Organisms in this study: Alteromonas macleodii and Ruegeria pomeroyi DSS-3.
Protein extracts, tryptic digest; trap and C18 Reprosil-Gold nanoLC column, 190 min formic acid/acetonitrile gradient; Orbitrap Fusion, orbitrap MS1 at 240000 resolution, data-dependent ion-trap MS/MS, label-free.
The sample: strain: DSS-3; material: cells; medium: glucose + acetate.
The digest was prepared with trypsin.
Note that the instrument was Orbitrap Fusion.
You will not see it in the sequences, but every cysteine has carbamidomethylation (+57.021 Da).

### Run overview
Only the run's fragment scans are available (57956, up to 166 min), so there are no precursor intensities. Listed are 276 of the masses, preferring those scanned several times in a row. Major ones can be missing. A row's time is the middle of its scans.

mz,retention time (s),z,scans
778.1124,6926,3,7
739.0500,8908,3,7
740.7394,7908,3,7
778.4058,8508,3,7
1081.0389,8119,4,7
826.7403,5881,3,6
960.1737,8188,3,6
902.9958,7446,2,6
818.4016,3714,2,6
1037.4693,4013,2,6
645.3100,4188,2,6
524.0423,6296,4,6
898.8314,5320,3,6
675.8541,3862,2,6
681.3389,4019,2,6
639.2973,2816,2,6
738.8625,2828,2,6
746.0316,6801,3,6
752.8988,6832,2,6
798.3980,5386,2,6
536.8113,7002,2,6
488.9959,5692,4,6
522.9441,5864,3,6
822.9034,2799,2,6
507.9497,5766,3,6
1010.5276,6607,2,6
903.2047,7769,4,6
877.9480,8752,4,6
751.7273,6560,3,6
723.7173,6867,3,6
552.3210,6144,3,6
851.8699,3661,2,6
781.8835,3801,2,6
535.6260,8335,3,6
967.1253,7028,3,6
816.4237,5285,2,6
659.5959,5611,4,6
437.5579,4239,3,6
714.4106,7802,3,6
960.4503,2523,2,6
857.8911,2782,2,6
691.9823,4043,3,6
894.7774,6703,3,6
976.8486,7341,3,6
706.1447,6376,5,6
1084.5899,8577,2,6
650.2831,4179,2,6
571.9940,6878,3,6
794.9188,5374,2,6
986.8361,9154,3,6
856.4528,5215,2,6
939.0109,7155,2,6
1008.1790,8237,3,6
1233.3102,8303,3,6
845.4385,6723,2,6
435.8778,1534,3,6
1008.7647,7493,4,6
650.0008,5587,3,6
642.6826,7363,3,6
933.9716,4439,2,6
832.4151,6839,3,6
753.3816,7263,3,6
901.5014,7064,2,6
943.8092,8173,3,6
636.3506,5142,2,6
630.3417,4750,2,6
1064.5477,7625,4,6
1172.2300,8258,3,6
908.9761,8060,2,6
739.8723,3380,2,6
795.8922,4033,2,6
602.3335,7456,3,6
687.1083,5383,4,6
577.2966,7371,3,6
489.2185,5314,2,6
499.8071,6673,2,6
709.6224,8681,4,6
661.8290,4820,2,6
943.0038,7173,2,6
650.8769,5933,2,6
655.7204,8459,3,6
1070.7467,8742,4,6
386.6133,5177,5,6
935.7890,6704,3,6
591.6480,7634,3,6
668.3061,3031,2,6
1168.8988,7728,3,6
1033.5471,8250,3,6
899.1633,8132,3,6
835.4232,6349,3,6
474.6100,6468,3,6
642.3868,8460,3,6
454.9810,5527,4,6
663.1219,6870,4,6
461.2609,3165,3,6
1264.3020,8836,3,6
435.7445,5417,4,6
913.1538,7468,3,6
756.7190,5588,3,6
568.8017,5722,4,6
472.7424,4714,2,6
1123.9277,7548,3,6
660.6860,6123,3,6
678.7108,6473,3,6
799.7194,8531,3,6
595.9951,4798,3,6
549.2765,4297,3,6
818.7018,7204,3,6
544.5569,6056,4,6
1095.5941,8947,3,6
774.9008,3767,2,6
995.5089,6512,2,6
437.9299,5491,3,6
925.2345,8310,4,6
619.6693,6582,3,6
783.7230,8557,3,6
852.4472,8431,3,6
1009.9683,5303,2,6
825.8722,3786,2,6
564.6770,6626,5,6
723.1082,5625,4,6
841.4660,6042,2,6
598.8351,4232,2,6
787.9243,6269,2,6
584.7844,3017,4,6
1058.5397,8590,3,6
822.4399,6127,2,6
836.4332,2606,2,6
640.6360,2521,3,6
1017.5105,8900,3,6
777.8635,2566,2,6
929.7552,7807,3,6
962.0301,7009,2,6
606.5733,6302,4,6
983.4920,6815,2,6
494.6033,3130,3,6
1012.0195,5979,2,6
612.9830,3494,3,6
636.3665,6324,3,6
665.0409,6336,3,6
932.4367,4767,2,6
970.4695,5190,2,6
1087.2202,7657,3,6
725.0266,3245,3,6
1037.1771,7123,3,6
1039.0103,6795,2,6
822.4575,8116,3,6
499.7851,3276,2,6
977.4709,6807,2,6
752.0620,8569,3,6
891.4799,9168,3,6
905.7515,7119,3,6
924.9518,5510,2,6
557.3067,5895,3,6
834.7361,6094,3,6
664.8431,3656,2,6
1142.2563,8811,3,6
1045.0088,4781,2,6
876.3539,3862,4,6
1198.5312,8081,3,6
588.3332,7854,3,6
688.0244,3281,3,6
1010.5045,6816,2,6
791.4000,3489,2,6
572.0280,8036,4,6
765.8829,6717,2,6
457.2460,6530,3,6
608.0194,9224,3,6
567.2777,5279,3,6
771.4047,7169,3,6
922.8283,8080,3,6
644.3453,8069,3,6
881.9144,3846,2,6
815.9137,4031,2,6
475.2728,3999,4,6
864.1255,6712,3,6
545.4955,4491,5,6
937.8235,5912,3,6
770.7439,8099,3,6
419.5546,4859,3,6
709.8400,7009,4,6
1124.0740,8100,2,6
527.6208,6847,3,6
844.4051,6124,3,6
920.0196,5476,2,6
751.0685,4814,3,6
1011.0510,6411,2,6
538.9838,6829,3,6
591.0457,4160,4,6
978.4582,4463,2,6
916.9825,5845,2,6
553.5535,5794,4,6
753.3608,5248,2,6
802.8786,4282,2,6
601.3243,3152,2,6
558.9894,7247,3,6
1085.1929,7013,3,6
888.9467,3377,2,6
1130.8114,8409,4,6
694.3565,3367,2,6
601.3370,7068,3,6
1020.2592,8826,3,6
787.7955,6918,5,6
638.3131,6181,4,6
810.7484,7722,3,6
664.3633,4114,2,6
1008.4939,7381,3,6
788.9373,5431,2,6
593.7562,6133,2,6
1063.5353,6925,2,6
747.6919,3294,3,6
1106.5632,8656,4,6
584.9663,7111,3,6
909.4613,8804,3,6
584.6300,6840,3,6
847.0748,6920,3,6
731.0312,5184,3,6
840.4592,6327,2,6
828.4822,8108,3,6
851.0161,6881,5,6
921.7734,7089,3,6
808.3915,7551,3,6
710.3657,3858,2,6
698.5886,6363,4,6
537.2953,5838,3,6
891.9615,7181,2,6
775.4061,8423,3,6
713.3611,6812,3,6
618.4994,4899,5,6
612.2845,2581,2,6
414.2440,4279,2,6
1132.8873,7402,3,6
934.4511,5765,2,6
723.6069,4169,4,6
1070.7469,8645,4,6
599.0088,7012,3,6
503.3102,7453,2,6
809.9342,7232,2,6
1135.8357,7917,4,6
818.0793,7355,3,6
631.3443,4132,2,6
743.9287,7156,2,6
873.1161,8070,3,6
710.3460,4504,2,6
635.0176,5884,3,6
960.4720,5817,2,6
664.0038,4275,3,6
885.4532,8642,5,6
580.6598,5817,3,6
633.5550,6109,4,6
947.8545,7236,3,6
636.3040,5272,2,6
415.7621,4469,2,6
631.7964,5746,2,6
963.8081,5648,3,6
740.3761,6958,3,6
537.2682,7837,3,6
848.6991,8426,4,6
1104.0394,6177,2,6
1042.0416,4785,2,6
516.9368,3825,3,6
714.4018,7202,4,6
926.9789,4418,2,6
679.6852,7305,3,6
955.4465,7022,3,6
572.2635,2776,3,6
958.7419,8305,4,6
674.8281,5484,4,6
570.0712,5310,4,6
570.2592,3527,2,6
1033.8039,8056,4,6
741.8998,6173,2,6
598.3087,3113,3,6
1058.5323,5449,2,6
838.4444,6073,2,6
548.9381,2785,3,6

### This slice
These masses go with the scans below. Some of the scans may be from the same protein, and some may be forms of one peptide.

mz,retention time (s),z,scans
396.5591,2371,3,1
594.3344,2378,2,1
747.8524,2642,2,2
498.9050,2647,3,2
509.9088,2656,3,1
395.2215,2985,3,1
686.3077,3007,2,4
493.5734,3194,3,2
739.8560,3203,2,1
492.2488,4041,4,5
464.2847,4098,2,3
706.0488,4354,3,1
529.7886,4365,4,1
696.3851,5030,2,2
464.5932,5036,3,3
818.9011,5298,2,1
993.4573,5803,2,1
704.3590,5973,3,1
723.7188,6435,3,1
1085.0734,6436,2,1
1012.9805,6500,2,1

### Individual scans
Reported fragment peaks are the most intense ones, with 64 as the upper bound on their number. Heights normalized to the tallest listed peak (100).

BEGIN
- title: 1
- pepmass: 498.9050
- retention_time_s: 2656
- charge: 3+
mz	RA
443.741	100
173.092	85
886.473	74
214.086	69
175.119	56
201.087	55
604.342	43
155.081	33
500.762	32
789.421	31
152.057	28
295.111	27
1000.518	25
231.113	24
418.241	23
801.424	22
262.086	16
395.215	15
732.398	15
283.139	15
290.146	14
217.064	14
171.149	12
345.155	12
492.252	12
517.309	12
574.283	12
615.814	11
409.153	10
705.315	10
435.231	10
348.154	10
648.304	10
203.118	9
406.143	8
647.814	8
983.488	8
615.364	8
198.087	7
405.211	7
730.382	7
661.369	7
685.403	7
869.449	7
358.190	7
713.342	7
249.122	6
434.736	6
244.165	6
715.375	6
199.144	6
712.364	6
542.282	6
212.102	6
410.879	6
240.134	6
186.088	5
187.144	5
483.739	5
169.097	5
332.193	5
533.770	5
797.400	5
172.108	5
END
Possible peptides: {"AEFM[Oxidation]NPGQSVKDR": "very high, 99%"}
Source protein: Pyridoxal-phosphate dependent enzyme (SPO1921, Q5LS49)
Peak identities: 155.08 = internal PG, 173.09 = a2, 175.12 = y1, 186.09 = internal GQ, 201.09 = b2, 212.10 = internal NP, 262.09 = internal M[Oxidation]N, 283.14 = internal PGQ, 290.15 = y2, 295.11 = internal FM[Oxidation], 348.15 = b3, 358.19 = y6-NH3++, 395.22 = y7++, 409.15 = internal FM[Oxidation]N, 418.24 = y3, 434.74 = y8-H2O++, 435.23 = y8-NH3++, 443.74 = y8++, 492.25 = y9-NH3++, 500.76 = y9++, 517.31 = y4, 542.28 = y10-CH4SO++, 574.28 = y10++, 604.34 = y5, 615.81 = y11-CH4SO++, 647.81 = y11++, 715.38 = y6-NH3, 732.40 = y6, 789.42 = y7, 869.45 = y8-NH3, 886.47 = y8, 983.49 = y9-NH3, 1000.52 = y9

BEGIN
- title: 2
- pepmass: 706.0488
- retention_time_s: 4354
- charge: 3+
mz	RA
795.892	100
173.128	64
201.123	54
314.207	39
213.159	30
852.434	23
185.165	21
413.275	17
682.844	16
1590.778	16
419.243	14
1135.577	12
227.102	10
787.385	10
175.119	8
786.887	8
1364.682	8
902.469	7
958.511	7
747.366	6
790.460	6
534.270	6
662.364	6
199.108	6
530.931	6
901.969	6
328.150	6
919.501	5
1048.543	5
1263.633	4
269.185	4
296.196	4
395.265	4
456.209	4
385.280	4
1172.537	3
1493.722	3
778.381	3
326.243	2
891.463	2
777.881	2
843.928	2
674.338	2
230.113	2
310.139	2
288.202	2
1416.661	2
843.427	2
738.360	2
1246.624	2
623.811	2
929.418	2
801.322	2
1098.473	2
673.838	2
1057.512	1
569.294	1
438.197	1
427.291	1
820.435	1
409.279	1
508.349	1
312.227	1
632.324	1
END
Possible peptides: {"TVIVIPETQSEEKKDMLR": "very high, 99%"}
Source protein: Pyridoxal-phosphate dependent enzyme (SPO1921, Q5LS49)
Peak identities: 173.13 = a2, 175.12 = y1, 185.17 = internal VI-CO, 199.11 = internal PE-CO, 201.12 = b2, 213.16 = internal VI, 227.10 = internal PE, 230.11 = internal TQ, 288.20 = y2, 296.20 = b3-H2O, 310.14 = internal PET-H2O, 312.23 = internal VIV, 314.21 = b3, 326.24 = internal IVI, 328.15 = internal PET, 385.28 = a4, 395.27 = b4-H2O, 413.28 = b4, 419.24 = y3, 456.21 = internal PETQ, 508.35 = b5-H2O, 534.27 = y4, 623.81 = y10-NH3++, 632.32 = y10++, 662.36 = y5, 673.84 = y11-H2O++, 674.34 = y11-NH3++, 682.84 = y11++, 738.36 = y12-H2O++, 747.37 = y12++, 786.89 = y13-H2O++, 787.39 = y13-NH3++, 790.46 = y6, 795.89 = y13++, 843.43 = y14-H2O++, 843.93 = y14-NH3++, 852.43 = y14++, 901.97 = y15++, 902.47 = y7-NH3, 919.50 = y7, 958.51 = y16++, 1048.54 = y8, 1135.58 = y9, 1263.63 = y10, 1364.68 = y11, 1493.72 = y12, 1590.78 = y13

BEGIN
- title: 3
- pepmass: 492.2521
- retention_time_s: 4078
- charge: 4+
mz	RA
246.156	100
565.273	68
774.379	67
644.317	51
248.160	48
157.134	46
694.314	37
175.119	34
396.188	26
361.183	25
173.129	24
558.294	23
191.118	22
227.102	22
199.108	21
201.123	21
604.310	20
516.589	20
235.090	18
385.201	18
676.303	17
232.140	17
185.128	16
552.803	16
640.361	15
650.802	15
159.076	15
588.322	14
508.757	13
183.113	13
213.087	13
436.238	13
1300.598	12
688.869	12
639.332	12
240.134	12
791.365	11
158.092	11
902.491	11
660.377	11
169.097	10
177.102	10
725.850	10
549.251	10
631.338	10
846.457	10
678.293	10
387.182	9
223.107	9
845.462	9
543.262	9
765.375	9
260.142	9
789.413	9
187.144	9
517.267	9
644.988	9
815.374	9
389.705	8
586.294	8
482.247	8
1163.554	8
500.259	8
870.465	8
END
Possible peptides: {"MKAPNHVLVGGAPEGFDAR": "very high, 99%"}
Source protein: Transcription-repair-coupling factor (mfd, A0A850LFW6)
Peak identities: 158.09 = y1-NH3, 175.12 = y1, 246.16 = y2, 260.14 = b2, 361.18 = y3, 387.18 = y7-H2O++, 389.71 = b7++, 396.19 = y7++, 552.80 = b11++, 565.27 = y5, 586.29 = y12-NH3++, 588.32 = b12++, 676.30 = y6-H2O, 694.31 = y6, 791.37 = y7

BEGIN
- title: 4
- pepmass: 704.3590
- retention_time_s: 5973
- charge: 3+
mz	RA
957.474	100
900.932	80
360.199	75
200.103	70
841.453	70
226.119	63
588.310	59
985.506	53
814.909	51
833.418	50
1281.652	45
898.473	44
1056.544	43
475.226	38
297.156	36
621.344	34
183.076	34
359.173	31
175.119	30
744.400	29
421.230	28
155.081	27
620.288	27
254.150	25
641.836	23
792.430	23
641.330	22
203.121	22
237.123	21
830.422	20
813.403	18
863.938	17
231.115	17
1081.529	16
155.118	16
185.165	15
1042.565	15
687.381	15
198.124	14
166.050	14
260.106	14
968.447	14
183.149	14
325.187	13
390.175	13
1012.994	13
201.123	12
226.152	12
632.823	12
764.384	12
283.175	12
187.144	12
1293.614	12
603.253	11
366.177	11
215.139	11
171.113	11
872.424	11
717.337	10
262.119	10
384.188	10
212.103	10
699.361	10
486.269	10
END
Possible peptides: {"VMQFNPLPQASGPGVIDAGGR": "very high, 99%"}
Source protein: Transcription-repair-coupling factor (mfd, A0A850LFW6)
Peak identities: 155.08 = internal GP, 175.12 = y1, 198.12 = internal PQ-CO, 200.10 = internal QA, 203.12 = a2, 212.10 = internal NP, 226.12 = internal PQ, 231.12 = b2, 254.15 = internal PGV, 260.11 = internal MQ, 262.12 = internal FN, 297.16 = internal PQA, 325.19 = internal NPL, 359.17 = b3, 360.20 = y4, 384.19 = internal PQAS, 390.18 = internal QFN, 421.23 = y9++, 475.23 = y5, 588.31 = y6, 603.25 = b5-NH3, 620.29 = b5, 632.82 = y14-NH3++, 641.33 = y14++, 641.84 = y14++ isotope, 687.38 = y7, 717.34 = b6, 744.40 = y8, 813.40 = b7-NH3, 830.42 = b7, 841.45 = y9, 898.47 = y10, 985.51 = y11, 1056.54 = y12, 1281.65 = y14

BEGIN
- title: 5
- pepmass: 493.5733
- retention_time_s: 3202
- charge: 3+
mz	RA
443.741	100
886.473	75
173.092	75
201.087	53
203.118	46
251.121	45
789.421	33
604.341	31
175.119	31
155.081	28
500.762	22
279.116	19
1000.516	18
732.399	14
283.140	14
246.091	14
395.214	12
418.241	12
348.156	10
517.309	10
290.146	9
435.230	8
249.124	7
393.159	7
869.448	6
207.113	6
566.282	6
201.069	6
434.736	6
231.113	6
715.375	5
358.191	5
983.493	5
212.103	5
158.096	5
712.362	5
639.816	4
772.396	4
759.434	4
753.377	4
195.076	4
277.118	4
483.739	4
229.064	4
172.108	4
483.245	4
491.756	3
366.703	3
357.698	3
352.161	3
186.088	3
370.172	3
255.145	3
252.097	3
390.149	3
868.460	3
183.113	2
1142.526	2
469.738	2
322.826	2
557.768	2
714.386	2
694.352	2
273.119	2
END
Relative to scan 1, this peptide measures about 16.00 Da lighter. The peaks in common include scan 1's y5, y6, y7, y7++, y8, y8++, y9 and y9++. Shifted by that mass, divided by the ion's charge: scan 1's y10++ to 566.28, y11++ to 639.82.
Possible peptides: {"AEFMNPGQSVKDR": "very high, 99%"}
Source protein: Pyridoxal-phosphate dependent enzyme (SPO1921, Q5LS49)
Peak identities: 155.08 = internal PG, 173.09 = a2, 175.12 = y1, 186.09 = internal GQ, 201.09 = b2, 212.10 = internal NP, 246.09 = internal MN, 249.12 = internal EF-CO, 251.12 = internal FM-CO, 273.12 = y2-NH3, 277.12 = internal EF, 279.12 = internal FM, 283.14 = internal PGQ, 290.15 = y2, 348.16 = b3, 357.70 = y6-H2O++, 358.19 = y6-NH3++, 366.70 = y6++, 370.17 = internal PGQS, 393.16 = internal FMN, 395.21 = y7++, 418.24 = y3, 434.74 = y8-H2O++, 435.23 = y8-NH3++, 443.74 = y8++, 491.76 = y9-H2O++, 500.76 = y9++, 517.31 = y4, 557.77 = y10-NH3++, 566.28 = y10++, 604.34 = y5, 639.82 = y11++, 714.39 = y6-H2O, 715.38 = y6-NH3, 732.40 = y6, 772.40 = y7-NH3, 789.42 = y7, 868.46 = y8-H2O, 869.45 = y8-NH3, 886.47 = y8, 983.49 = y9-NH3, 1000.52 = y9

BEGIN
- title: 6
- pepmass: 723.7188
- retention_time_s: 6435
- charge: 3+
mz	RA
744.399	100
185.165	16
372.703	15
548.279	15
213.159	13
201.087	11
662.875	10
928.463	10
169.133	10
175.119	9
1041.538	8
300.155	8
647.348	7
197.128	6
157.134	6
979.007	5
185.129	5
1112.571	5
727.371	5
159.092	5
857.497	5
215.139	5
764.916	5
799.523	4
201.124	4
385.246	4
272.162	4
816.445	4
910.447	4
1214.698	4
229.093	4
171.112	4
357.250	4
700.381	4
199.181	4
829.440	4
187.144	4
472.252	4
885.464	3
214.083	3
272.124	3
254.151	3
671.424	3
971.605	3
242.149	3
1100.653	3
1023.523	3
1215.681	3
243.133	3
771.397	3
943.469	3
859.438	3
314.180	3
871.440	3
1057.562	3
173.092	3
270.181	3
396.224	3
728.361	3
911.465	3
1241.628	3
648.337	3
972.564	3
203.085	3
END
Possible peptides: {"LTGLIEDEGLAEAIPVTNGTR": "very high, 99%"}
Source protein: Transcription-repair-coupling factor (mfd, A0A850LFW6)
Peak identities: 157.13 = internal LA-CO, 171.11 = internal GL, 173.09 = internal AE-CO, 175.12 = y1, 185.13 = internal LA, 187.14 = a2, 197.13 = b2-H2O, 201.09 = internal AE, 201.12 = internal VT, 215.14 = b2, 242.15 = internal GLA, 243.13 = internal IE, 254.15 = b3-H2O, 272.12 = internal AEA, 272.16 = b3, 300.16 = internal EGL, 357.25 = a4, 372.70 = y7++, 385.25 = b4, 548.28 = y5, 647.35 = y6, 727.37 = y7-NH3, 744.40 = y7, 871.44 = b8, 910.45 = b9-H2O, 928.46 = b9, 1041.54 = b10, 1057.56 = y10, 1241.63 = b12

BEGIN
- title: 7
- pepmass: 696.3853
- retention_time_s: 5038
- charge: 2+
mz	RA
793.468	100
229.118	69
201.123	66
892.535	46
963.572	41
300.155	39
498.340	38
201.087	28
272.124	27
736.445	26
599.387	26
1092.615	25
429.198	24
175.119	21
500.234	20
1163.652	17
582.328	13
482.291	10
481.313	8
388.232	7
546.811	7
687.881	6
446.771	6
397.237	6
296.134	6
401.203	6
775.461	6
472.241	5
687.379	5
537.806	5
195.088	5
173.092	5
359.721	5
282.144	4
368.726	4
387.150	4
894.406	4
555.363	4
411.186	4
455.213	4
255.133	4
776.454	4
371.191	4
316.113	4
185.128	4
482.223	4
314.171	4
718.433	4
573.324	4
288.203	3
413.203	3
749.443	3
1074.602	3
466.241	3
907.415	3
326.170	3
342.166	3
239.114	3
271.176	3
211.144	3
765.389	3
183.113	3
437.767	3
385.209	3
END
Possible peptides: {"DLAEAVGHTPLIR": "very high, 99%"}
Source protein: Pyridoxal-phosphate dependent enzyme (SPO1921, Q5LS49)
Peak identities: 173.09 = internal AE-CO, 175.12 = y1, 185.13 = internal LA, 195.09 = internal GH, 201.09 = internal AE, 201.12 = a2, 211.14 = internal PL, 229.12 = b2, 239.11 = internal HT, 271.18 = y2-NH3, 272.12 = internal AEA, 282.14 = b3-H2O, 288.20 = y2, 296.13 = internal GHT, 300.16 = b3, 314.17 = internal LAE, 359.72 = y6-H2O++, 368.73 = y6++, 371.19 = internal AEAV, 385.21 = internal LAEA, 388.23 = y7-H2O++, 397.24 = y7++, 401.20 = a4, 411.19 = b4-H2O, 429.20 = b4, 437.77 = y8-H2O++, 446.77 = y8++, 472.24 = a5, 481.31 = y4-NH3, 482.22 = b5-H2O, 482.29 = y9++, 498.34 = y4, 500.23 = b5, 537.81 = y10-H2O++, 546.81 = y10++, 573.32 = y11-H2O++, 582.33 = y11++, 599.39 = y5, 687.38 = precursor-H2O++, 687.88 = precursor-H2O++ isotope, 718.43 = y6-H2O, 736.45 = y6, 775.46 = y7-H2O, 793.47 = y7, 892.54 = y8, 963.57 = y9, 1074.60 = y10-H2O, 1092.62 = y10, 1163.65 = y11

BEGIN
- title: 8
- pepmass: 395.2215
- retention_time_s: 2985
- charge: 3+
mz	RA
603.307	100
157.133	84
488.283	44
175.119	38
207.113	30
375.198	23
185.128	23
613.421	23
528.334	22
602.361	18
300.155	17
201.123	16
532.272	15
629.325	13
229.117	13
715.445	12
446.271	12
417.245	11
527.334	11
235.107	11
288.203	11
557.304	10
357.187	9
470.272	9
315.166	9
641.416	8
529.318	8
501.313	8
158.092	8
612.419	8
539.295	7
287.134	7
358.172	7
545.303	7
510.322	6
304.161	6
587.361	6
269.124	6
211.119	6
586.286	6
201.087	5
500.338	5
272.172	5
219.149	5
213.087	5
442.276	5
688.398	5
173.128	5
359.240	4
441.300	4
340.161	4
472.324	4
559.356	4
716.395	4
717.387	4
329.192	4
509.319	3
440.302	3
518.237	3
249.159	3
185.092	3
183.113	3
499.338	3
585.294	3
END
Possible peptides: {"AYAYLTTKPR": "very high, 99%"}
Source protein: Transcription-repair-coupling factor (mfd, A0A850LFW6)
Peak identities: 158.09 = y1-NH3, 175.12 = y1, 207.11 = a2, 235.11 = b2, 272.17 = y2, 501.31 = y4, 602.36 = y5, 715.45 = y6
Likely co-fragmented peptide: ARELSPDELR, 3+, precursor 395.88. Ions: 288.20 = y2, 357.19 = b3, 417.25 = y3, 470.27 = b4, 532.27 = y4, 557.30 = b5, 629.33 = y5

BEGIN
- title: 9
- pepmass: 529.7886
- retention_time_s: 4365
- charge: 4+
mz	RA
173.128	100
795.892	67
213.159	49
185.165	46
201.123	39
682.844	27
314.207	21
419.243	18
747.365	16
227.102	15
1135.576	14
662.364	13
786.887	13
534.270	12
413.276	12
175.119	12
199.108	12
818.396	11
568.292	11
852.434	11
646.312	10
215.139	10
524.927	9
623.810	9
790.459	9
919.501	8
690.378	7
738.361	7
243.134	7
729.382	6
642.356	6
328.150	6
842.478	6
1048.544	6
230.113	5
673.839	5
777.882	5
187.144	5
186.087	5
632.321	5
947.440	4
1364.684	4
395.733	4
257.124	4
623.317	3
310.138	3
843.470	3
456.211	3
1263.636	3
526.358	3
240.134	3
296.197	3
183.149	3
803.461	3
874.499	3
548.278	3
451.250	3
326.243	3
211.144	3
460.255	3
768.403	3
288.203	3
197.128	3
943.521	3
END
Same neutral mass as scan 2, at another charge and at about the same time. Shared peaks include that scan's y9, y10, y10++, y11, y11++, y12++, y13++ and y14++.
Possible peptides: {"TVIVIPETQSEEKKDMLR": "very high, 99%"}
Source protein: Pyridoxal-phosphate dependent enzyme (SPO1921, Q5LS49)
Peak identities: 173.13 = a2, 175.12 = y1, 183.15 = internal IP-CO, 185.17 = internal VI-CO, 199.11 = internal PE-CO, 201.12 = b2, 211.14 = internal IP, 213.16 = internal VI, 227.10 = internal PE, 230.11 = internal TQ, 288.20 = y2, 296.20 = b3-H2O, 310.14 = internal PET-H2O, 314.21 = b3, 326.24 = internal IVI, 328.15 = internal PET, 395.73 = y6++, 413.28 = b4, 419.24 = y3, 451.25 = y7-H2O++, 456.21 = internal PETQ, 460.26 = y7++, 526.36 = b5, 534.27 = y4, 568.29 = y9++, 623.32 = y10-H2O++, 623.81 = y10-NH3++, 632.32 = y10++, 662.36 = y5, 673.84 = y11-H2O++, 682.84 = y11++, 738.36 = y12-H2O++, 747.37 = y12++, 786.89 = y13-H2O++, 790.46 = y6, 795.89 = y13++, 852.43 = y14++, 919.50 = y7, 1048.54 = y8, 1135.58 = y9, 1263.64 = y10, 1364.68 = y11

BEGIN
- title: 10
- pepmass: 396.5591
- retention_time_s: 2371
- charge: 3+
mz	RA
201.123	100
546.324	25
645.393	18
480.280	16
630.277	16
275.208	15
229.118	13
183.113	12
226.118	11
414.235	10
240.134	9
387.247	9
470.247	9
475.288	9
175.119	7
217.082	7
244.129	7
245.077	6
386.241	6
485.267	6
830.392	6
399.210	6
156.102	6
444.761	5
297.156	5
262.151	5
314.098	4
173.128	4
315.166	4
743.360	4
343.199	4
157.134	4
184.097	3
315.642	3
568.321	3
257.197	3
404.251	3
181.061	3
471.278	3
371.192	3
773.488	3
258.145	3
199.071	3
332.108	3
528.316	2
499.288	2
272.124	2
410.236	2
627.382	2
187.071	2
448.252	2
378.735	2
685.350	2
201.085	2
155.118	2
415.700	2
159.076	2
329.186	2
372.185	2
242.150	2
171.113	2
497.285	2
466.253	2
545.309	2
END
Possible peptides: {"DLADKVAAEKK": "very high, 99%"}
Source protein: Transcription-repair-coupling factor (mfd, A0A850LFW6)
Peak identities: 159.08 = internal AD-CO, 171.11 = internal VA, 187.07 = internal AD, 201.09 = internal AE, 201.12 = a2, 229.12 = b2, 240.13 = internal EK-H2O, 242.15 = internal VAA, 244.13 = internal DK, 257.20 = y2-H2O, 258.15 = internal EK, 272.12 = internal AAE, 275.21 = y2, 315.17 = internal ADK, 343.20 = internal DKV, 371.19 = internal VAAE, 378.74 = y7-NH3++, 386.24 = y3-H2O, 387.25 = y7++, 404.25 = y3, 414.24 = internal ADKV, 444.76 = y8++, 471.28 = y9-H2O++, 475.29 = y4, 480.28 = y9++, 528.32 = y5-H2O, 546.32 = y5, 627.38 = y6-H2O, 645.39 = y6, 773.49 = y7
Likely co-fragmented peptide: LDESLCAHSR, 3+, precursor 396.52. Ions: 175.12 = y1, 262.15 = y2, 399.21 = y3, 470.25 = y4, 630.28 = y5, 743.36 = y6, 830.39 = y7

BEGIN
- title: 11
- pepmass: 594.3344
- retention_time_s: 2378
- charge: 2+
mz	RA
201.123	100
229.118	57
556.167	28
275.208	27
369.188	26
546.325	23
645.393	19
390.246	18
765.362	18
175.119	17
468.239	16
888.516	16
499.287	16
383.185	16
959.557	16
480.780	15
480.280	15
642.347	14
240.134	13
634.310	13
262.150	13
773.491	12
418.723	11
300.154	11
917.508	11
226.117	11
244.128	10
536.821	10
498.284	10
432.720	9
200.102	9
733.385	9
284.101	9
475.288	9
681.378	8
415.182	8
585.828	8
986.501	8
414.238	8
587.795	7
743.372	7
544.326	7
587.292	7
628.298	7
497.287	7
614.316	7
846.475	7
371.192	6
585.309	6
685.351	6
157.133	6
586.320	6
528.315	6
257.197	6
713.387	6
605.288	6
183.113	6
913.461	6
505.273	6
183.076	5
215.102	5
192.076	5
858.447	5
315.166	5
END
The same neutral mass as scan 10, in a different charge state and at about the same time. Shared peaks include scan 10's b2, y2, y4, y5, y6, y7 and y9++.
Possible peptides: {"DLADKVAAEKK": "very high, 99%"}
Source protein: Transcription-repair-coupling factor (mfd, A0A850LFW6)
Peak identities: 201.12 = a2, 229.12 = b2, 244.13 = internal DK, 257.20 = y2-H2O, 275.21 = y2, 300.15 = b3, 315.17 = internal ADK, 371.19 = internal VAAE, 414.24 = internal ADKV, 415.18 = b4, 475.29 = y4, 480.28 = y9++, 480.78 = y9++ isotope, 528.32 = y5-H2O, 536.82 = y10++, 546.33 = y5, 585.83 = precursor-NH3++, 642.35 = b6, 645.39 = y6, 713.39 = b7, 773.49 = y7, 888.52 = y8, 913.46 = b9, 959.56 = y9
Likely co-fragmented peptide: LENRDHVALVEDSRK, 3+, precursor 594.31. Ions: 390.25 = y3, 505.27 = y4, 733.39 = y6, 765.36 = b6, 917.51 = y8

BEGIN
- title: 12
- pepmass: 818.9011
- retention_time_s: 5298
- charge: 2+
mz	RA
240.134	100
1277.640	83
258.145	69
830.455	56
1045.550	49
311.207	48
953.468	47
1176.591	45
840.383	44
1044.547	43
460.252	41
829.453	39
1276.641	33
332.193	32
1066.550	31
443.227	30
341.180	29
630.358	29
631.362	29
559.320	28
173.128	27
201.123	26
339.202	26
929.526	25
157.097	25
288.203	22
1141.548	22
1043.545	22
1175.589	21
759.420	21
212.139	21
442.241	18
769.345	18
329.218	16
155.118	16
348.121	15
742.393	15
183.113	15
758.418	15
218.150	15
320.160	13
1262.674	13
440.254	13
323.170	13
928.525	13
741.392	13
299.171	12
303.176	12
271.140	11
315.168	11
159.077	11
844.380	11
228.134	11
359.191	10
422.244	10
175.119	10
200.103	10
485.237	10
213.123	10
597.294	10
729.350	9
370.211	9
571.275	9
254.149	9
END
Possible peptides: {"MADGPVLIASYSEGAR": "high, 90%"}
Source protein: Transcription-repair-coupling factor (mfd, A0A850LFW6)
Peak identities: 175.12 = y1, 303.18 = y3, 769.35 = y7, 840.38 = y8, 953.47 = y9, 1066.55 = y10, 1262.67 = y12

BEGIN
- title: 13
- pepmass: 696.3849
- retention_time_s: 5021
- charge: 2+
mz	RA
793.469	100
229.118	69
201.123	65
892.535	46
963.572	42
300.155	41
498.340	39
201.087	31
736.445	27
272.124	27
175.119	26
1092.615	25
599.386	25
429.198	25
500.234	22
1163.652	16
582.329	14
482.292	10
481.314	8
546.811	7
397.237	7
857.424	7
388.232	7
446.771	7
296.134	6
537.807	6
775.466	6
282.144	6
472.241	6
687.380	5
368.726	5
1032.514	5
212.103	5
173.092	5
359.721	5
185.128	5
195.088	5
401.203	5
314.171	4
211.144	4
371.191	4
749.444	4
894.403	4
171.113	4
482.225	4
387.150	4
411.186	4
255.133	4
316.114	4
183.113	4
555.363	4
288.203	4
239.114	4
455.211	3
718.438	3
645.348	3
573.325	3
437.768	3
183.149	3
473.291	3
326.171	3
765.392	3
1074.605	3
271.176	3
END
The same precursor as scan 7 and at about the same time. Recurring here: scan 7's y8, y8++, y9, y9++, y10, y10++, y11 and y11++.
Possible peptides: {"DLAEAVGHTPLIR": "very high, 99%"}
Source protein: Pyridoxal-phosphate dependent enzyme (SPO1921, Q5LS49)
Peak identities: 171.11 = internal AV, 173.09 = internal AE-CO, 175.12 = y1, 183.15 = internal PL-CO, 185.13 = internal LA, 195.09 = internal GH, 201.09 = internal AE, 201.12 = a2, 211.14 = internal PL, 229.12 = b2, 239.11 = internal HT, 271.18 = y2-NH3, 272.12 = internal AEA, 282.14 = b3-H2O, 288.20 = y2, 296.13 = internal GHT, 300.16 = b3, 314.17 = internal LAE, 359.72 = y6-H2O++, 368.73 = y6++, 371.19 = internal AEAV, 388.23 = y7-H2O++, 397.24 = y7++, 401.20 = a4, 411.19 = b4-H2O, 429.20 = b4, 437.77 = y8-H2O++, 446.77 = y8++, 472.24 = a5, 481.31 = y4-NH3, 482.23 = b5-H2O, 482.29 = y9++, 498.34 = y4, 500.23 = b5, 537.81 = y10-H2O++, 546.81 = y10++, 573.33 = y11-H2O++, 582.33 = y11++, 599.39 = y5, 687.38 = precursor-H2O++, 718.44 = y6-H2O, 736.45 = y6, 793.47 = y7, 892.54 = y8, 963.57 = y9, 1074.61 = y10-H2O, 1092.62 = y10, 1163.65 = y11

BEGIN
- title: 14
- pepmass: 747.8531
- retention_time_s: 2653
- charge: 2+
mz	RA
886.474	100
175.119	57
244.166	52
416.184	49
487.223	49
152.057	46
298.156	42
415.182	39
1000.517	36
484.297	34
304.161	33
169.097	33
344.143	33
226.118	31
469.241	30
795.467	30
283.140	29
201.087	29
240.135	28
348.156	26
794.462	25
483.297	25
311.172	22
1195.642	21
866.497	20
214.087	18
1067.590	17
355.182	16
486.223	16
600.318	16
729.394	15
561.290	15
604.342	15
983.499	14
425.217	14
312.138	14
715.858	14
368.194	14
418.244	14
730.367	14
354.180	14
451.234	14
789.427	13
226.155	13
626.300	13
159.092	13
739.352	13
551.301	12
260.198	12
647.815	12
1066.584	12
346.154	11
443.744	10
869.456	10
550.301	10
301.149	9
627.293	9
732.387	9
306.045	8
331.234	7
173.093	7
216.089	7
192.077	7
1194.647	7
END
The same neutral mass as scan 1, in a different charge state and at about the same time. Recurring here: that scan's y1, y3, y5, y7, y8, y8++, y9 and y11++.
Possible peptides: {"AEFM[Oxidation]NPGQSVKDR": "very high, 99%"}
Source protein: Pyridoxal-phosphate dependent enzyme (SPO1921, Q5LS49)
Peak identities: 173.09 = a2, 175.12 = y1, 201.09 = b2, 283.14 = internal PGQ, 348.16 = b3, 418.24 = y3, 443.74 = y8++, 469.24 = internal PGQSV, 604.34 = y5, 647.82 = y11++, 715.86 = precursor-CH4SO++, 789.43 = y7, 869.46 = y8-NH3, 886.47 = y8, 983.50 = y9-NH3, 1000.52 = y9

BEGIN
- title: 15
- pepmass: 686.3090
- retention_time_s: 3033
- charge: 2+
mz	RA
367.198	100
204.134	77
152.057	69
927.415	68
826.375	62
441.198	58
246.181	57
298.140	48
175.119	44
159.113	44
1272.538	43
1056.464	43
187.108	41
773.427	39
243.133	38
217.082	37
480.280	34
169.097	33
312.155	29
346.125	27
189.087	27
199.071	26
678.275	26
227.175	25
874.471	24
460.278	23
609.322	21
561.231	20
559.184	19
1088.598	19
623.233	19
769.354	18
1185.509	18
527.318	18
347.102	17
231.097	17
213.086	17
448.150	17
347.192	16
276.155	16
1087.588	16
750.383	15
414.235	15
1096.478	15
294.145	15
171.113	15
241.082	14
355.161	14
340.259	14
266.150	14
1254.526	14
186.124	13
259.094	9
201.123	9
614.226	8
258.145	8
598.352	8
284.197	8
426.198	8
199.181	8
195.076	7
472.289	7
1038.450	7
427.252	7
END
Possible peptides: {"VSEETGCEIYGK": "very high, 99%"}
Source protein: Pyridoxal-phosphate dependent enzyme (SPO1921, Q5LS49)
Peak identities: 159.11 = a2, 169.10 = b2-H2O, 186.12 = y2-H2O, 187.11 = b2, 189.09 = internal SE-CO, 199.07 = internal SE-H2O, 204.13 = y2, 213.09 = internal ET-H2O, 217.08 = internal SE, 231.10 = internal ET, 241.08 = internal EE-H2O, 243.13 = internal EI, 259.09 = internal EE, 298.14 = b3-H2O, 346.13 = internal SEE, 347.10 = internal GCE, 367.20 = y3, 448.15 = internal ETGC, 480.28 = y4, 609.32 = y5, 769.35 = y6, 826.38 = y7, 927.42 = y8, 1038.45 = y9-H2O, 1056.46 = y9, 1185.51 = y10, 1254.53 = y11-H2O, 1272.54 = y11

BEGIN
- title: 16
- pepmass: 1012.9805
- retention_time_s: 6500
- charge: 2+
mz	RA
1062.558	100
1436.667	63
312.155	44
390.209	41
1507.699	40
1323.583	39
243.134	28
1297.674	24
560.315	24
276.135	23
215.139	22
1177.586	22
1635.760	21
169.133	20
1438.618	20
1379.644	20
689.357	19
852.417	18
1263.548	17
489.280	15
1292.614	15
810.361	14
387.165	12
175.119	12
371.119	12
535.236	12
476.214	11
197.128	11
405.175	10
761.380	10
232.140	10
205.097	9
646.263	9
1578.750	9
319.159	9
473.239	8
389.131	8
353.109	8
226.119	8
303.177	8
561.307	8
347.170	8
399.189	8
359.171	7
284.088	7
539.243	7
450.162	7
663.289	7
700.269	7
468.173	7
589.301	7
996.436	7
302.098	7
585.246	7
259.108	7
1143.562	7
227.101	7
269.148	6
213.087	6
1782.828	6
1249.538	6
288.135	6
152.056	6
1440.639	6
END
Possible peptides: {"IEFGAAGSDDPLYEAVSAGR": "very high, 99%"}
Source protein: Transcription-repair-coupling factor (mfd, A0A850LFW6)
Peak identities: 175.12 = y1, 205.10 = internal FG, 213.09 = internal DP, 215.14 = a2, 232.14 = y2, 243.13 = b2, 276.14 = internal FGA, 303.18 = y3, 347.17 = internal FGAA, 405.18 = internal EFGA, 489.28 = y5, 560.32 = y6, 561.31 = a6, 589.30 = b6, 689.36 = y7, 852.42 = y8, 1062.56 = y10, 1177.59 = y11, 1292.61 = y12, 1379.64 = y13, 1436.67 = y14, 1507.70 = y15, 1578.75 = y16, 1635.76 = b16, 1782.83 = y18
Likely co-fragmented peptide: EGDSPVDPETWFQTDKDG, 2+, precursor 1011.93. Ions: 302.10 = b3, 319.16 = y3, 389.13 = b4, 535.24 = y5, 663.29 = y6, 810.36 = y7, 996.44 = y8, 1323.58 = y11, 1438.62 = y12

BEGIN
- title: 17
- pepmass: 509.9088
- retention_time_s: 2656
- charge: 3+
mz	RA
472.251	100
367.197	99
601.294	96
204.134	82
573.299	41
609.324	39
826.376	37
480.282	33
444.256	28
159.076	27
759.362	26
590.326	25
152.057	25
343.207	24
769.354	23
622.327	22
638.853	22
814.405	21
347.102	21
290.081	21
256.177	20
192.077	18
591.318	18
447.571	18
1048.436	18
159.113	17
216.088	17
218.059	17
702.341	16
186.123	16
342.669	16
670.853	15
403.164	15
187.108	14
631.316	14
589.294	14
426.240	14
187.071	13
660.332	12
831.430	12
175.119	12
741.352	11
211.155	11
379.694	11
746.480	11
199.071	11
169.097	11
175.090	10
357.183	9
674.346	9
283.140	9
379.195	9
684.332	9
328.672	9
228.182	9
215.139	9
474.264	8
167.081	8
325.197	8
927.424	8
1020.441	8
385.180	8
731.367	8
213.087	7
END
Relative to scan 15, this peptide measures about 156.10 Da heavier. Shared peaks include scan 15's y2, y3, y4, y5, y6, y7 and y8. Shifted by that mass: scan 15's b2 to 343.21 (b3 here).
Possible peptides: {"RVSEETGCEIYGK": "very high, 99%"}
Source protein: Pyridoxal-phosphate dependent enzyme (SPO1921, Q5LS49)
Peak identities: 159.08 = internal TG, 186.12 = y2-H2O, 187.11 = y2-NH3, 204.13 = y2, 218.06 = internal GC, 228.18 = a2, 256.18 = b2, 290.08 = internal CE, 325.20 = b3-H2O, 342.67 = b6-H2O++, 343.21 = b3, 347.10 = internal GCE, 367.20 = y3, 385.18 = y6++, 403.16 = internal CEI, 444.26 = a4, 472.25 = b4, 480.28 = y4, 573.30 = a5, 591.32 = y5-H2O, 601.29 = b5, 609.32 = y5, 674.35 = a6, 684.33 = b6-H2O, 702.34 = b6, 731.37 = a7, 741.35 = b7-H2O, 759.36 = b7, 769.35 = y6, 826.38 = y7, 927.42 = y8, 1020.44 = a9, 1048.44 = b9
Likely co-fragmented peptide: AMGPADEVAR, 2+, precursor 508.75. Ions: 175.12 = y1, 474.26 = y4, 589.29 = y5, 660.33 = y6, 814.41 = y8

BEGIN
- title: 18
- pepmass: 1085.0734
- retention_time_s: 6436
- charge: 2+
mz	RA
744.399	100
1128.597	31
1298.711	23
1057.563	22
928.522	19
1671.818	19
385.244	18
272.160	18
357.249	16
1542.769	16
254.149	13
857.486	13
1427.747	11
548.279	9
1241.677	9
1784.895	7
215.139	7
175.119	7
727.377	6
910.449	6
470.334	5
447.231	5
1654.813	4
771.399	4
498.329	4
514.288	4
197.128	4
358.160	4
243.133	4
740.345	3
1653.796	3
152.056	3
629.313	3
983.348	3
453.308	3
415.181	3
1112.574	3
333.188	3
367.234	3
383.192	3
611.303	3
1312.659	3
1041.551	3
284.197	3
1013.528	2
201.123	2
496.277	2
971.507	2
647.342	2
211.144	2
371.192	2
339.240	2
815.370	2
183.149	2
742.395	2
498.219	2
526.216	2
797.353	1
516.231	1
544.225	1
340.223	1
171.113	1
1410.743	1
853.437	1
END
The same neutral mass as scan 6, at another charge and at about the same time. The peaks in common include that scan's b3, b4, b10, y1, y5, y6, y7 and y10.
Possible peptides: {"LTGLIEDEGLAEAIPVTNGTR": "very high, 99%"}
Source protein: Transcription-repair-coupling factor (mfd, A0A850LFW6)
Peak identities: 171.11 = internal GL, 175.12 = y1, 183.15 = internal IP-CO, 197.13 = b2-H2O, 201.12 = internal VT, 211.14 = internal IP, 215.14 = b2, 243.13 = internal IE, 254.15 = b3-H2O, 272.16 = b3, 284.20 = internal GLI, 333.19 = y3, 357.25 = a4, 358.16 = internal IED, 367.23 = b4-H2O, 371.19 = internal EGLA, 385.24 = b4, 415.18 = internal DEGL, 447.23 = y4, 470.33 = a5, 498.33 = b5, 548.28 = y5, 647.34 = y6, 727.38 = y7-NH3, 742.40 = b7, 744.40 = y7, 853.44 = b8-H2O, 857.49 = y8, 910.45 = b9-H2O, 928.52 = y9, 1041.55 = b10, 1057.56 = y10, 1112.57 = b11, 1128.60 = y11, 1241.68 = y12, 1298.71 = y13, 1312.66 = b13, 1427.75 = y14, 1542.77 = y15, 1653.80 = y16-H2O, 1654.81 = y16-H2O isotope, 1671.82 = y16, 1784.90 = y17

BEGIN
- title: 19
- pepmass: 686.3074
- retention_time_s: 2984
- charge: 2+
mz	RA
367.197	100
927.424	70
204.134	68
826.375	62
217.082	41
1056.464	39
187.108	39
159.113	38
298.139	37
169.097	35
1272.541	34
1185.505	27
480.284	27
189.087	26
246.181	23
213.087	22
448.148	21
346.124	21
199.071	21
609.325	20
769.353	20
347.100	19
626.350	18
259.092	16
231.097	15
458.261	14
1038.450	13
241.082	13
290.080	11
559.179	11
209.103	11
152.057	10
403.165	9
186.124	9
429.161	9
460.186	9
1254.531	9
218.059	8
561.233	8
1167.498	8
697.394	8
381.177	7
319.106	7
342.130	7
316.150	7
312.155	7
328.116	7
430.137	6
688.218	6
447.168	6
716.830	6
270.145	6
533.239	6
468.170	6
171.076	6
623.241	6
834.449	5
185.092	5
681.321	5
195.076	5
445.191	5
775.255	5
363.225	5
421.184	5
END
Same precursor as scan 15. Recurring here: scan 15's y4, y5, y6, y7, y8, y9, y10 and y11.
Possible peptides: {"VSEETGCEIYGK": "very high, 99%"}
Source protein: Pyridoxal-phosphate dependent enzyme (SPO1921, Q5LS49)
Peak identities: 159.11 = a2, 169.10 = b2-H2O, 186.12 = y2-H2O, 187.11 = b2, 189.09 = internal SE-CO, 199.07 = internal SE-H2O, 204.13 = y2, 213.09 = internal ET-H2O, 217.08 = internal SE, 218.06 = internal GC, 231.10 = internal ET, 241.08 = internal EE-H2O, 259.09 = internal EE, 290.08 = internal CE, 298.14 = b3-H2O, 316.15 = b3, 319.11 = internal TGC, 328.12 = internal SEE-H2O, 346.12 = internal SEE, 347.10 = internal GCE, 367.20 = y3, 403.17 = internal CEI, 445.19 = b4, 447.17 = internal SEET, 448.15 = internal ETGC, 460.19 = internal GCEI, 480.28 = y4, 609.33 = y5, 769.35 = y6, 826.38 = y7, 927.42 = y8, 1038.45 = y9-H2O, 1056.46 = y9, 1167.50 = y10-H2O, 1185.51 = y10, 1254.53 = y11-H2O, 1272.54 = y11

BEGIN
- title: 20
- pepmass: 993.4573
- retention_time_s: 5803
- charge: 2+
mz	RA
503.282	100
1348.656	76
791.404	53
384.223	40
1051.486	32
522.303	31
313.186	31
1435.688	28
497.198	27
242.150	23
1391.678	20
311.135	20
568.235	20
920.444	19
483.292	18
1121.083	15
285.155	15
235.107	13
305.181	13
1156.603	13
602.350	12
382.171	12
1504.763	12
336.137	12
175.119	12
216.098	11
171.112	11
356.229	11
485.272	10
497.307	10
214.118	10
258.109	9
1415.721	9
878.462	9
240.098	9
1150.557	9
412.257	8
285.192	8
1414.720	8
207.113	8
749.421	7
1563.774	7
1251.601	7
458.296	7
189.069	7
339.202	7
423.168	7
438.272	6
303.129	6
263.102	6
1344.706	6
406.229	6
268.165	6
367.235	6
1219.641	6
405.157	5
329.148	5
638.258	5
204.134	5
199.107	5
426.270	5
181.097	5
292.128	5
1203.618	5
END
Possible peptides: {"MGFSQSPTVMEPGDYAIR": "very high, 99%"}
Source protein: Transcription-repair-coupling factor (mfd, A0A850LFW6)
Peak identities: 175.12 = y1, 189.07 = b2, 292.13 = internal GFS, 303.13 = internal SQS, 336.14 = b3, 405.16 = b4-H2O, 423.17 = b4, 522.30 = y4, 638.26 = b6, 791.40 = y7, 920.44 = y8, 1051.49 = y9, 1150.56 = y10, 1251.60 = y11, 1348.66 = y12, 1435.69 = y13
Likely co-fragmented peptide: AVAAAVLGDGNAVEFVPTTGK, 2+, precursor 994.03. Ions: 171.11 = b2, 204.13 = y2, 242.15 = b3, 305.18 = y3, 313.19 = b4, 384.22 = b5, 406.23 = y4, 483.29 = b6, 503.28 = y5, 602.35 = y6, 749.42 = y7, 878.46 = y8, 1391.68 = y14, 1504.76 = y15

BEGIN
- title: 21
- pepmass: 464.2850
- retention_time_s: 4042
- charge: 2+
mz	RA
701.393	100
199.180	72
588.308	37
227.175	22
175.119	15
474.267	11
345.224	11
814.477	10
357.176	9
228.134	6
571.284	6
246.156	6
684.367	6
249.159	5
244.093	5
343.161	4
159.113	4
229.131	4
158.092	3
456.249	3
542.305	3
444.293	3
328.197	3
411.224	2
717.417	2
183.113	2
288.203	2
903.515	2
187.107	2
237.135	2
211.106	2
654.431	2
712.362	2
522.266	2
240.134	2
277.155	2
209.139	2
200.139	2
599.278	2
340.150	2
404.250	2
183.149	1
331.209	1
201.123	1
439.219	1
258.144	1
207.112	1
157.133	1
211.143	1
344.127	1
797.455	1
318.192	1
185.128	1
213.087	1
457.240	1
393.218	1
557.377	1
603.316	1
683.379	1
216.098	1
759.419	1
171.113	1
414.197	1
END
Possible peptides: {"LILNEVAR": "very high, 99%"}
Source protein: Transcription-repair-coupling factor (mfd, A0A850LFW6)
Peak identities: 158.09 = y1-NH3, 171.11 = internal VA, 175.12 = y1, 199.18 = a2, 200.14 = internal LN-CO, 216.10 = internal NE-CO, 227.18 = b2, 228.13 = internal LN, 229.13 = y2-NH3, 244.09 = internal NE, 246.16 = y2, 328.20 = y3-NH3, 343.16 = internal NEV, 345.22 = y3, 357.18 = internal LNE, 414.20 = internal NEVA, 457.24 = y4-NH3, 474.27 = y4, 571.28 = y5-NH3, 588.31 = y5, 683.38 = y6-H2O, 684.37 = y6-NH3, 701.39 = y6, 797.46 = y7-NH3, 814.48 = y7

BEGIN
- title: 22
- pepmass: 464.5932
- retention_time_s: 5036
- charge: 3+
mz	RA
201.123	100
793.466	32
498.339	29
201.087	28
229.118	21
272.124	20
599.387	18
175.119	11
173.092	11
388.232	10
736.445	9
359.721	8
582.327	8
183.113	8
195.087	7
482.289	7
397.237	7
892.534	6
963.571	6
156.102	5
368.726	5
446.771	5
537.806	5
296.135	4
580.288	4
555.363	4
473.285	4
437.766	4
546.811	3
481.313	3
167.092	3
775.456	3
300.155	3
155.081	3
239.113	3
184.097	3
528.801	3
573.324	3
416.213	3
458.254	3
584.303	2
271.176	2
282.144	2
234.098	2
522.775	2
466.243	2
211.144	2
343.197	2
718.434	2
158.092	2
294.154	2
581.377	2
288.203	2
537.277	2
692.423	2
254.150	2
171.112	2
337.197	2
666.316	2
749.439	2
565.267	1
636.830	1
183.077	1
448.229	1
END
The same neutral mass as scan 7, in a different charge state and at about the same time. The peaks in common include scan 7's y7, y7++, y8, y8++, y9, y9++, y10++ and y11++.
Possible peptides: {"DLAEAVGHTPLIR": "very high, 99%"}
Source protein: Pyridoxal-phosphate dependent enzyme (SPO1921, Q5LS49)
Peak identities: 158.09 = y1-NH3, 167.09 = internal GH-CO, 171.11 = internal AV, 173.09 = internal AE-CO, 175.12 = y1, 183.08 = internal AE-H2O, 195.09 = internal GH, 201.09 = internal AE, 201.12 = a2, 211.14 = internal PL, 229.12 = b2, 239.11 = internal HT, 271.18 = y2-NH3, 272.12 = internal AEA, 282.14 = b3-H2O, 288.20 = y2, 294.15 = internal VGH, 296.14 = internal GHT, 300.16 = b3, 359.72 = y6-H2O++, 368.73 = y6++, 388.23 = y7-H2O++, 397.24 = y7++, 437.77 = y8-H2O++, 446.77 = y8++, 473.29 = y9-H2O++, 481.31 = y4-NH3, 482.29 = y9++, 498.34 = y4, 537.81 = y10-H2O++, 546.81 = y10++, 573.32 = y11-H2O++, 581.38 = y5-H2O, 582.33 = y11++, 599.39 = y5, 718.43 = y6-H2O, 736.45 = y6, 775.46 = y7-H2O, 793.47 = y7, 892.53 = y8, 963.57 = y9

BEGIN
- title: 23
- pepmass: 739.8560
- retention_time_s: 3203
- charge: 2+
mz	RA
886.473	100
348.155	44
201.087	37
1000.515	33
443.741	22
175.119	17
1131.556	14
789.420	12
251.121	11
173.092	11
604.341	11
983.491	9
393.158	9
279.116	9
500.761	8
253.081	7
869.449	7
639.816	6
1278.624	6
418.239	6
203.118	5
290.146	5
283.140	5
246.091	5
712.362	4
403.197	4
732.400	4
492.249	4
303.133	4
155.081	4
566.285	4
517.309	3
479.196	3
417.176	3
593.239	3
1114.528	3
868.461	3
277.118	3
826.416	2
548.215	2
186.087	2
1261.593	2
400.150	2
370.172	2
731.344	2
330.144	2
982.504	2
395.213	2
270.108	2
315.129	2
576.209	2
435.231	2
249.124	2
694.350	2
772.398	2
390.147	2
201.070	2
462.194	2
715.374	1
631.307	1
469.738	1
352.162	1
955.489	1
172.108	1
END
Same neutral mass as scan 5, at another charge and at about the same time. The peaks in common include that scan's y7, y7++, y8, y8++, y9, y9++, y10++ and y11++.
Possible peptides: {"AEFMNPGQSVKDR": "very high, 99%"}
Source protein: Pyridoxal-phosphate dependent enzyme (SPO1921, Q5LS49)
Peak identities: 155.08 = internal PG, 173.09 = a2, 175.12 = y1, 186.09 = internal GQ, 201.09 = b2, 246.09 = internal MN, 249.12 = internal EF-CO, 251.12 = internal FM-CO, 277.12 = internal EF, 279.12 = internal FM, 283.14 = internal PGQ, 290.15 = y2, 330.14 = b3-H2O, 348.16 = b3, 370.17 = internal PGQS, 393.16 = internal FMN, 395.21 = y7++, 418.24 = y3, 435.23 = y8-NH3++, 443.74 = y8++, 479.20 = b4, 492.25 = y9-NH3++, 500.76 = y9++, 517.31 = y4, 566.29 = y10++, 576.21 = b5-NH3, 593.24 = b5, 604.34 = y5, 631.31 = y11-NH3++, 639.82 = y11++, 715.37 = y6-NH3, 731.34 = precursor-NH3++, 732.40 = y6, 772.40 = y7-NH3, 789.42 = y7, 868.46 = y8-H2O, 869.45 = y8-NH3, 886.47 = y8, 982.50 = y9-H2O, 983.49 = y9-NH3, 1000.52 = y9, 1114.53 = y10-NH3, 1131.56 = y10, 1261.59 = y11-NH3, 1278.62 = y11

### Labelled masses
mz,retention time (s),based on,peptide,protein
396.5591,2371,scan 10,DLADKVAAEKK,mfd
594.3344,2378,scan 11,DLADKVAAEKK,mfd
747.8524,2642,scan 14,AEFM[Oxidation]NPGQSVKDR,Pyridoxal-phosphate dependent enzyme (Q5LS49)
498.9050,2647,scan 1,AEFM[Oxidation]NPGQSVKDR,Pyridoxal-phosphate dependent enzyme (Q5LS49)
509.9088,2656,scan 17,RVSEETGCEIYGK,Pyridoxal-phosphate dependent enzyme (Q5LS49)
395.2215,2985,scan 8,AYAYLTTKPR,mfd
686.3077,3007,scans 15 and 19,VSEETGCEIYGK,Pyridoxal-phosphate dependent enzyme (Q5LS49)
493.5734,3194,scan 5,AEFMNPGQSVKDR,Pyridoxal-phosphate dependent enzyme (Q5LS49)
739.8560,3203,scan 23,AEFMNPGQSVKDR,Pyridoxal-phosphate dependent enzyme (Q5LS49)
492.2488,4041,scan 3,MKAPNHVLVGGAPEGFDAR,mfd
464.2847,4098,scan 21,LILNEVAR,mfd
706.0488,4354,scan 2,TVIVIPETQSEEKKDMLR,Pyridoxal-phosphate dependent enzyme (Q5LS49)
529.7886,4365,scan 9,TVIVIPETQSEEKKDMLR,Pyridoxal-phosphate dependent enzyme (Q5LS49)
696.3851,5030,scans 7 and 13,DLAEAVGHTPLIR,Pyridoxal-phosphate dependent enzyme (Q5LS49)
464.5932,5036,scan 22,DLAEAVGHTPLIR,Pyridoxal-phosphate dependent enzyme (Q5LS49)
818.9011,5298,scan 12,MADGPVLIASYSEGAR,mfd
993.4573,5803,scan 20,MGFSQSPTVMEPGDYAIR,mfd
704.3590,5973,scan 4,VMQFNPLPQASGPGVIDAGGR,mfd
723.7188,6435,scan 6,LTGLIEDEGLAEAIPVTNGTR,mfd
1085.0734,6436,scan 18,LTGLIEDEGLAEAIPVTNGTR,mfd
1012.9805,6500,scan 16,IEFGAAGSDDPLYEAVSAGR,mfd

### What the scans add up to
- Scans 1, 2, 5, 7, 9, 13, 14, 15, 17, 19, 22 and 23: 5 peptides of Pyridoxal-phosphate dependent enzyme (SPO1921, Q5LS49). These scans cover residues 6-18, 21-46 and 90-107 of its 344 residues.
- Scans 3, 4, 6, 8, 10, 11, 12, 16, 18, 20 and 21: 9 peptides of Transcription-repair-coupling factor (mfd, A0A850LFW6). These scans cover residues 1-27, 141-158, 226-245, 335-355, 383-398, 401-421, 906-915 and 1137-1147 of its 1150 residues.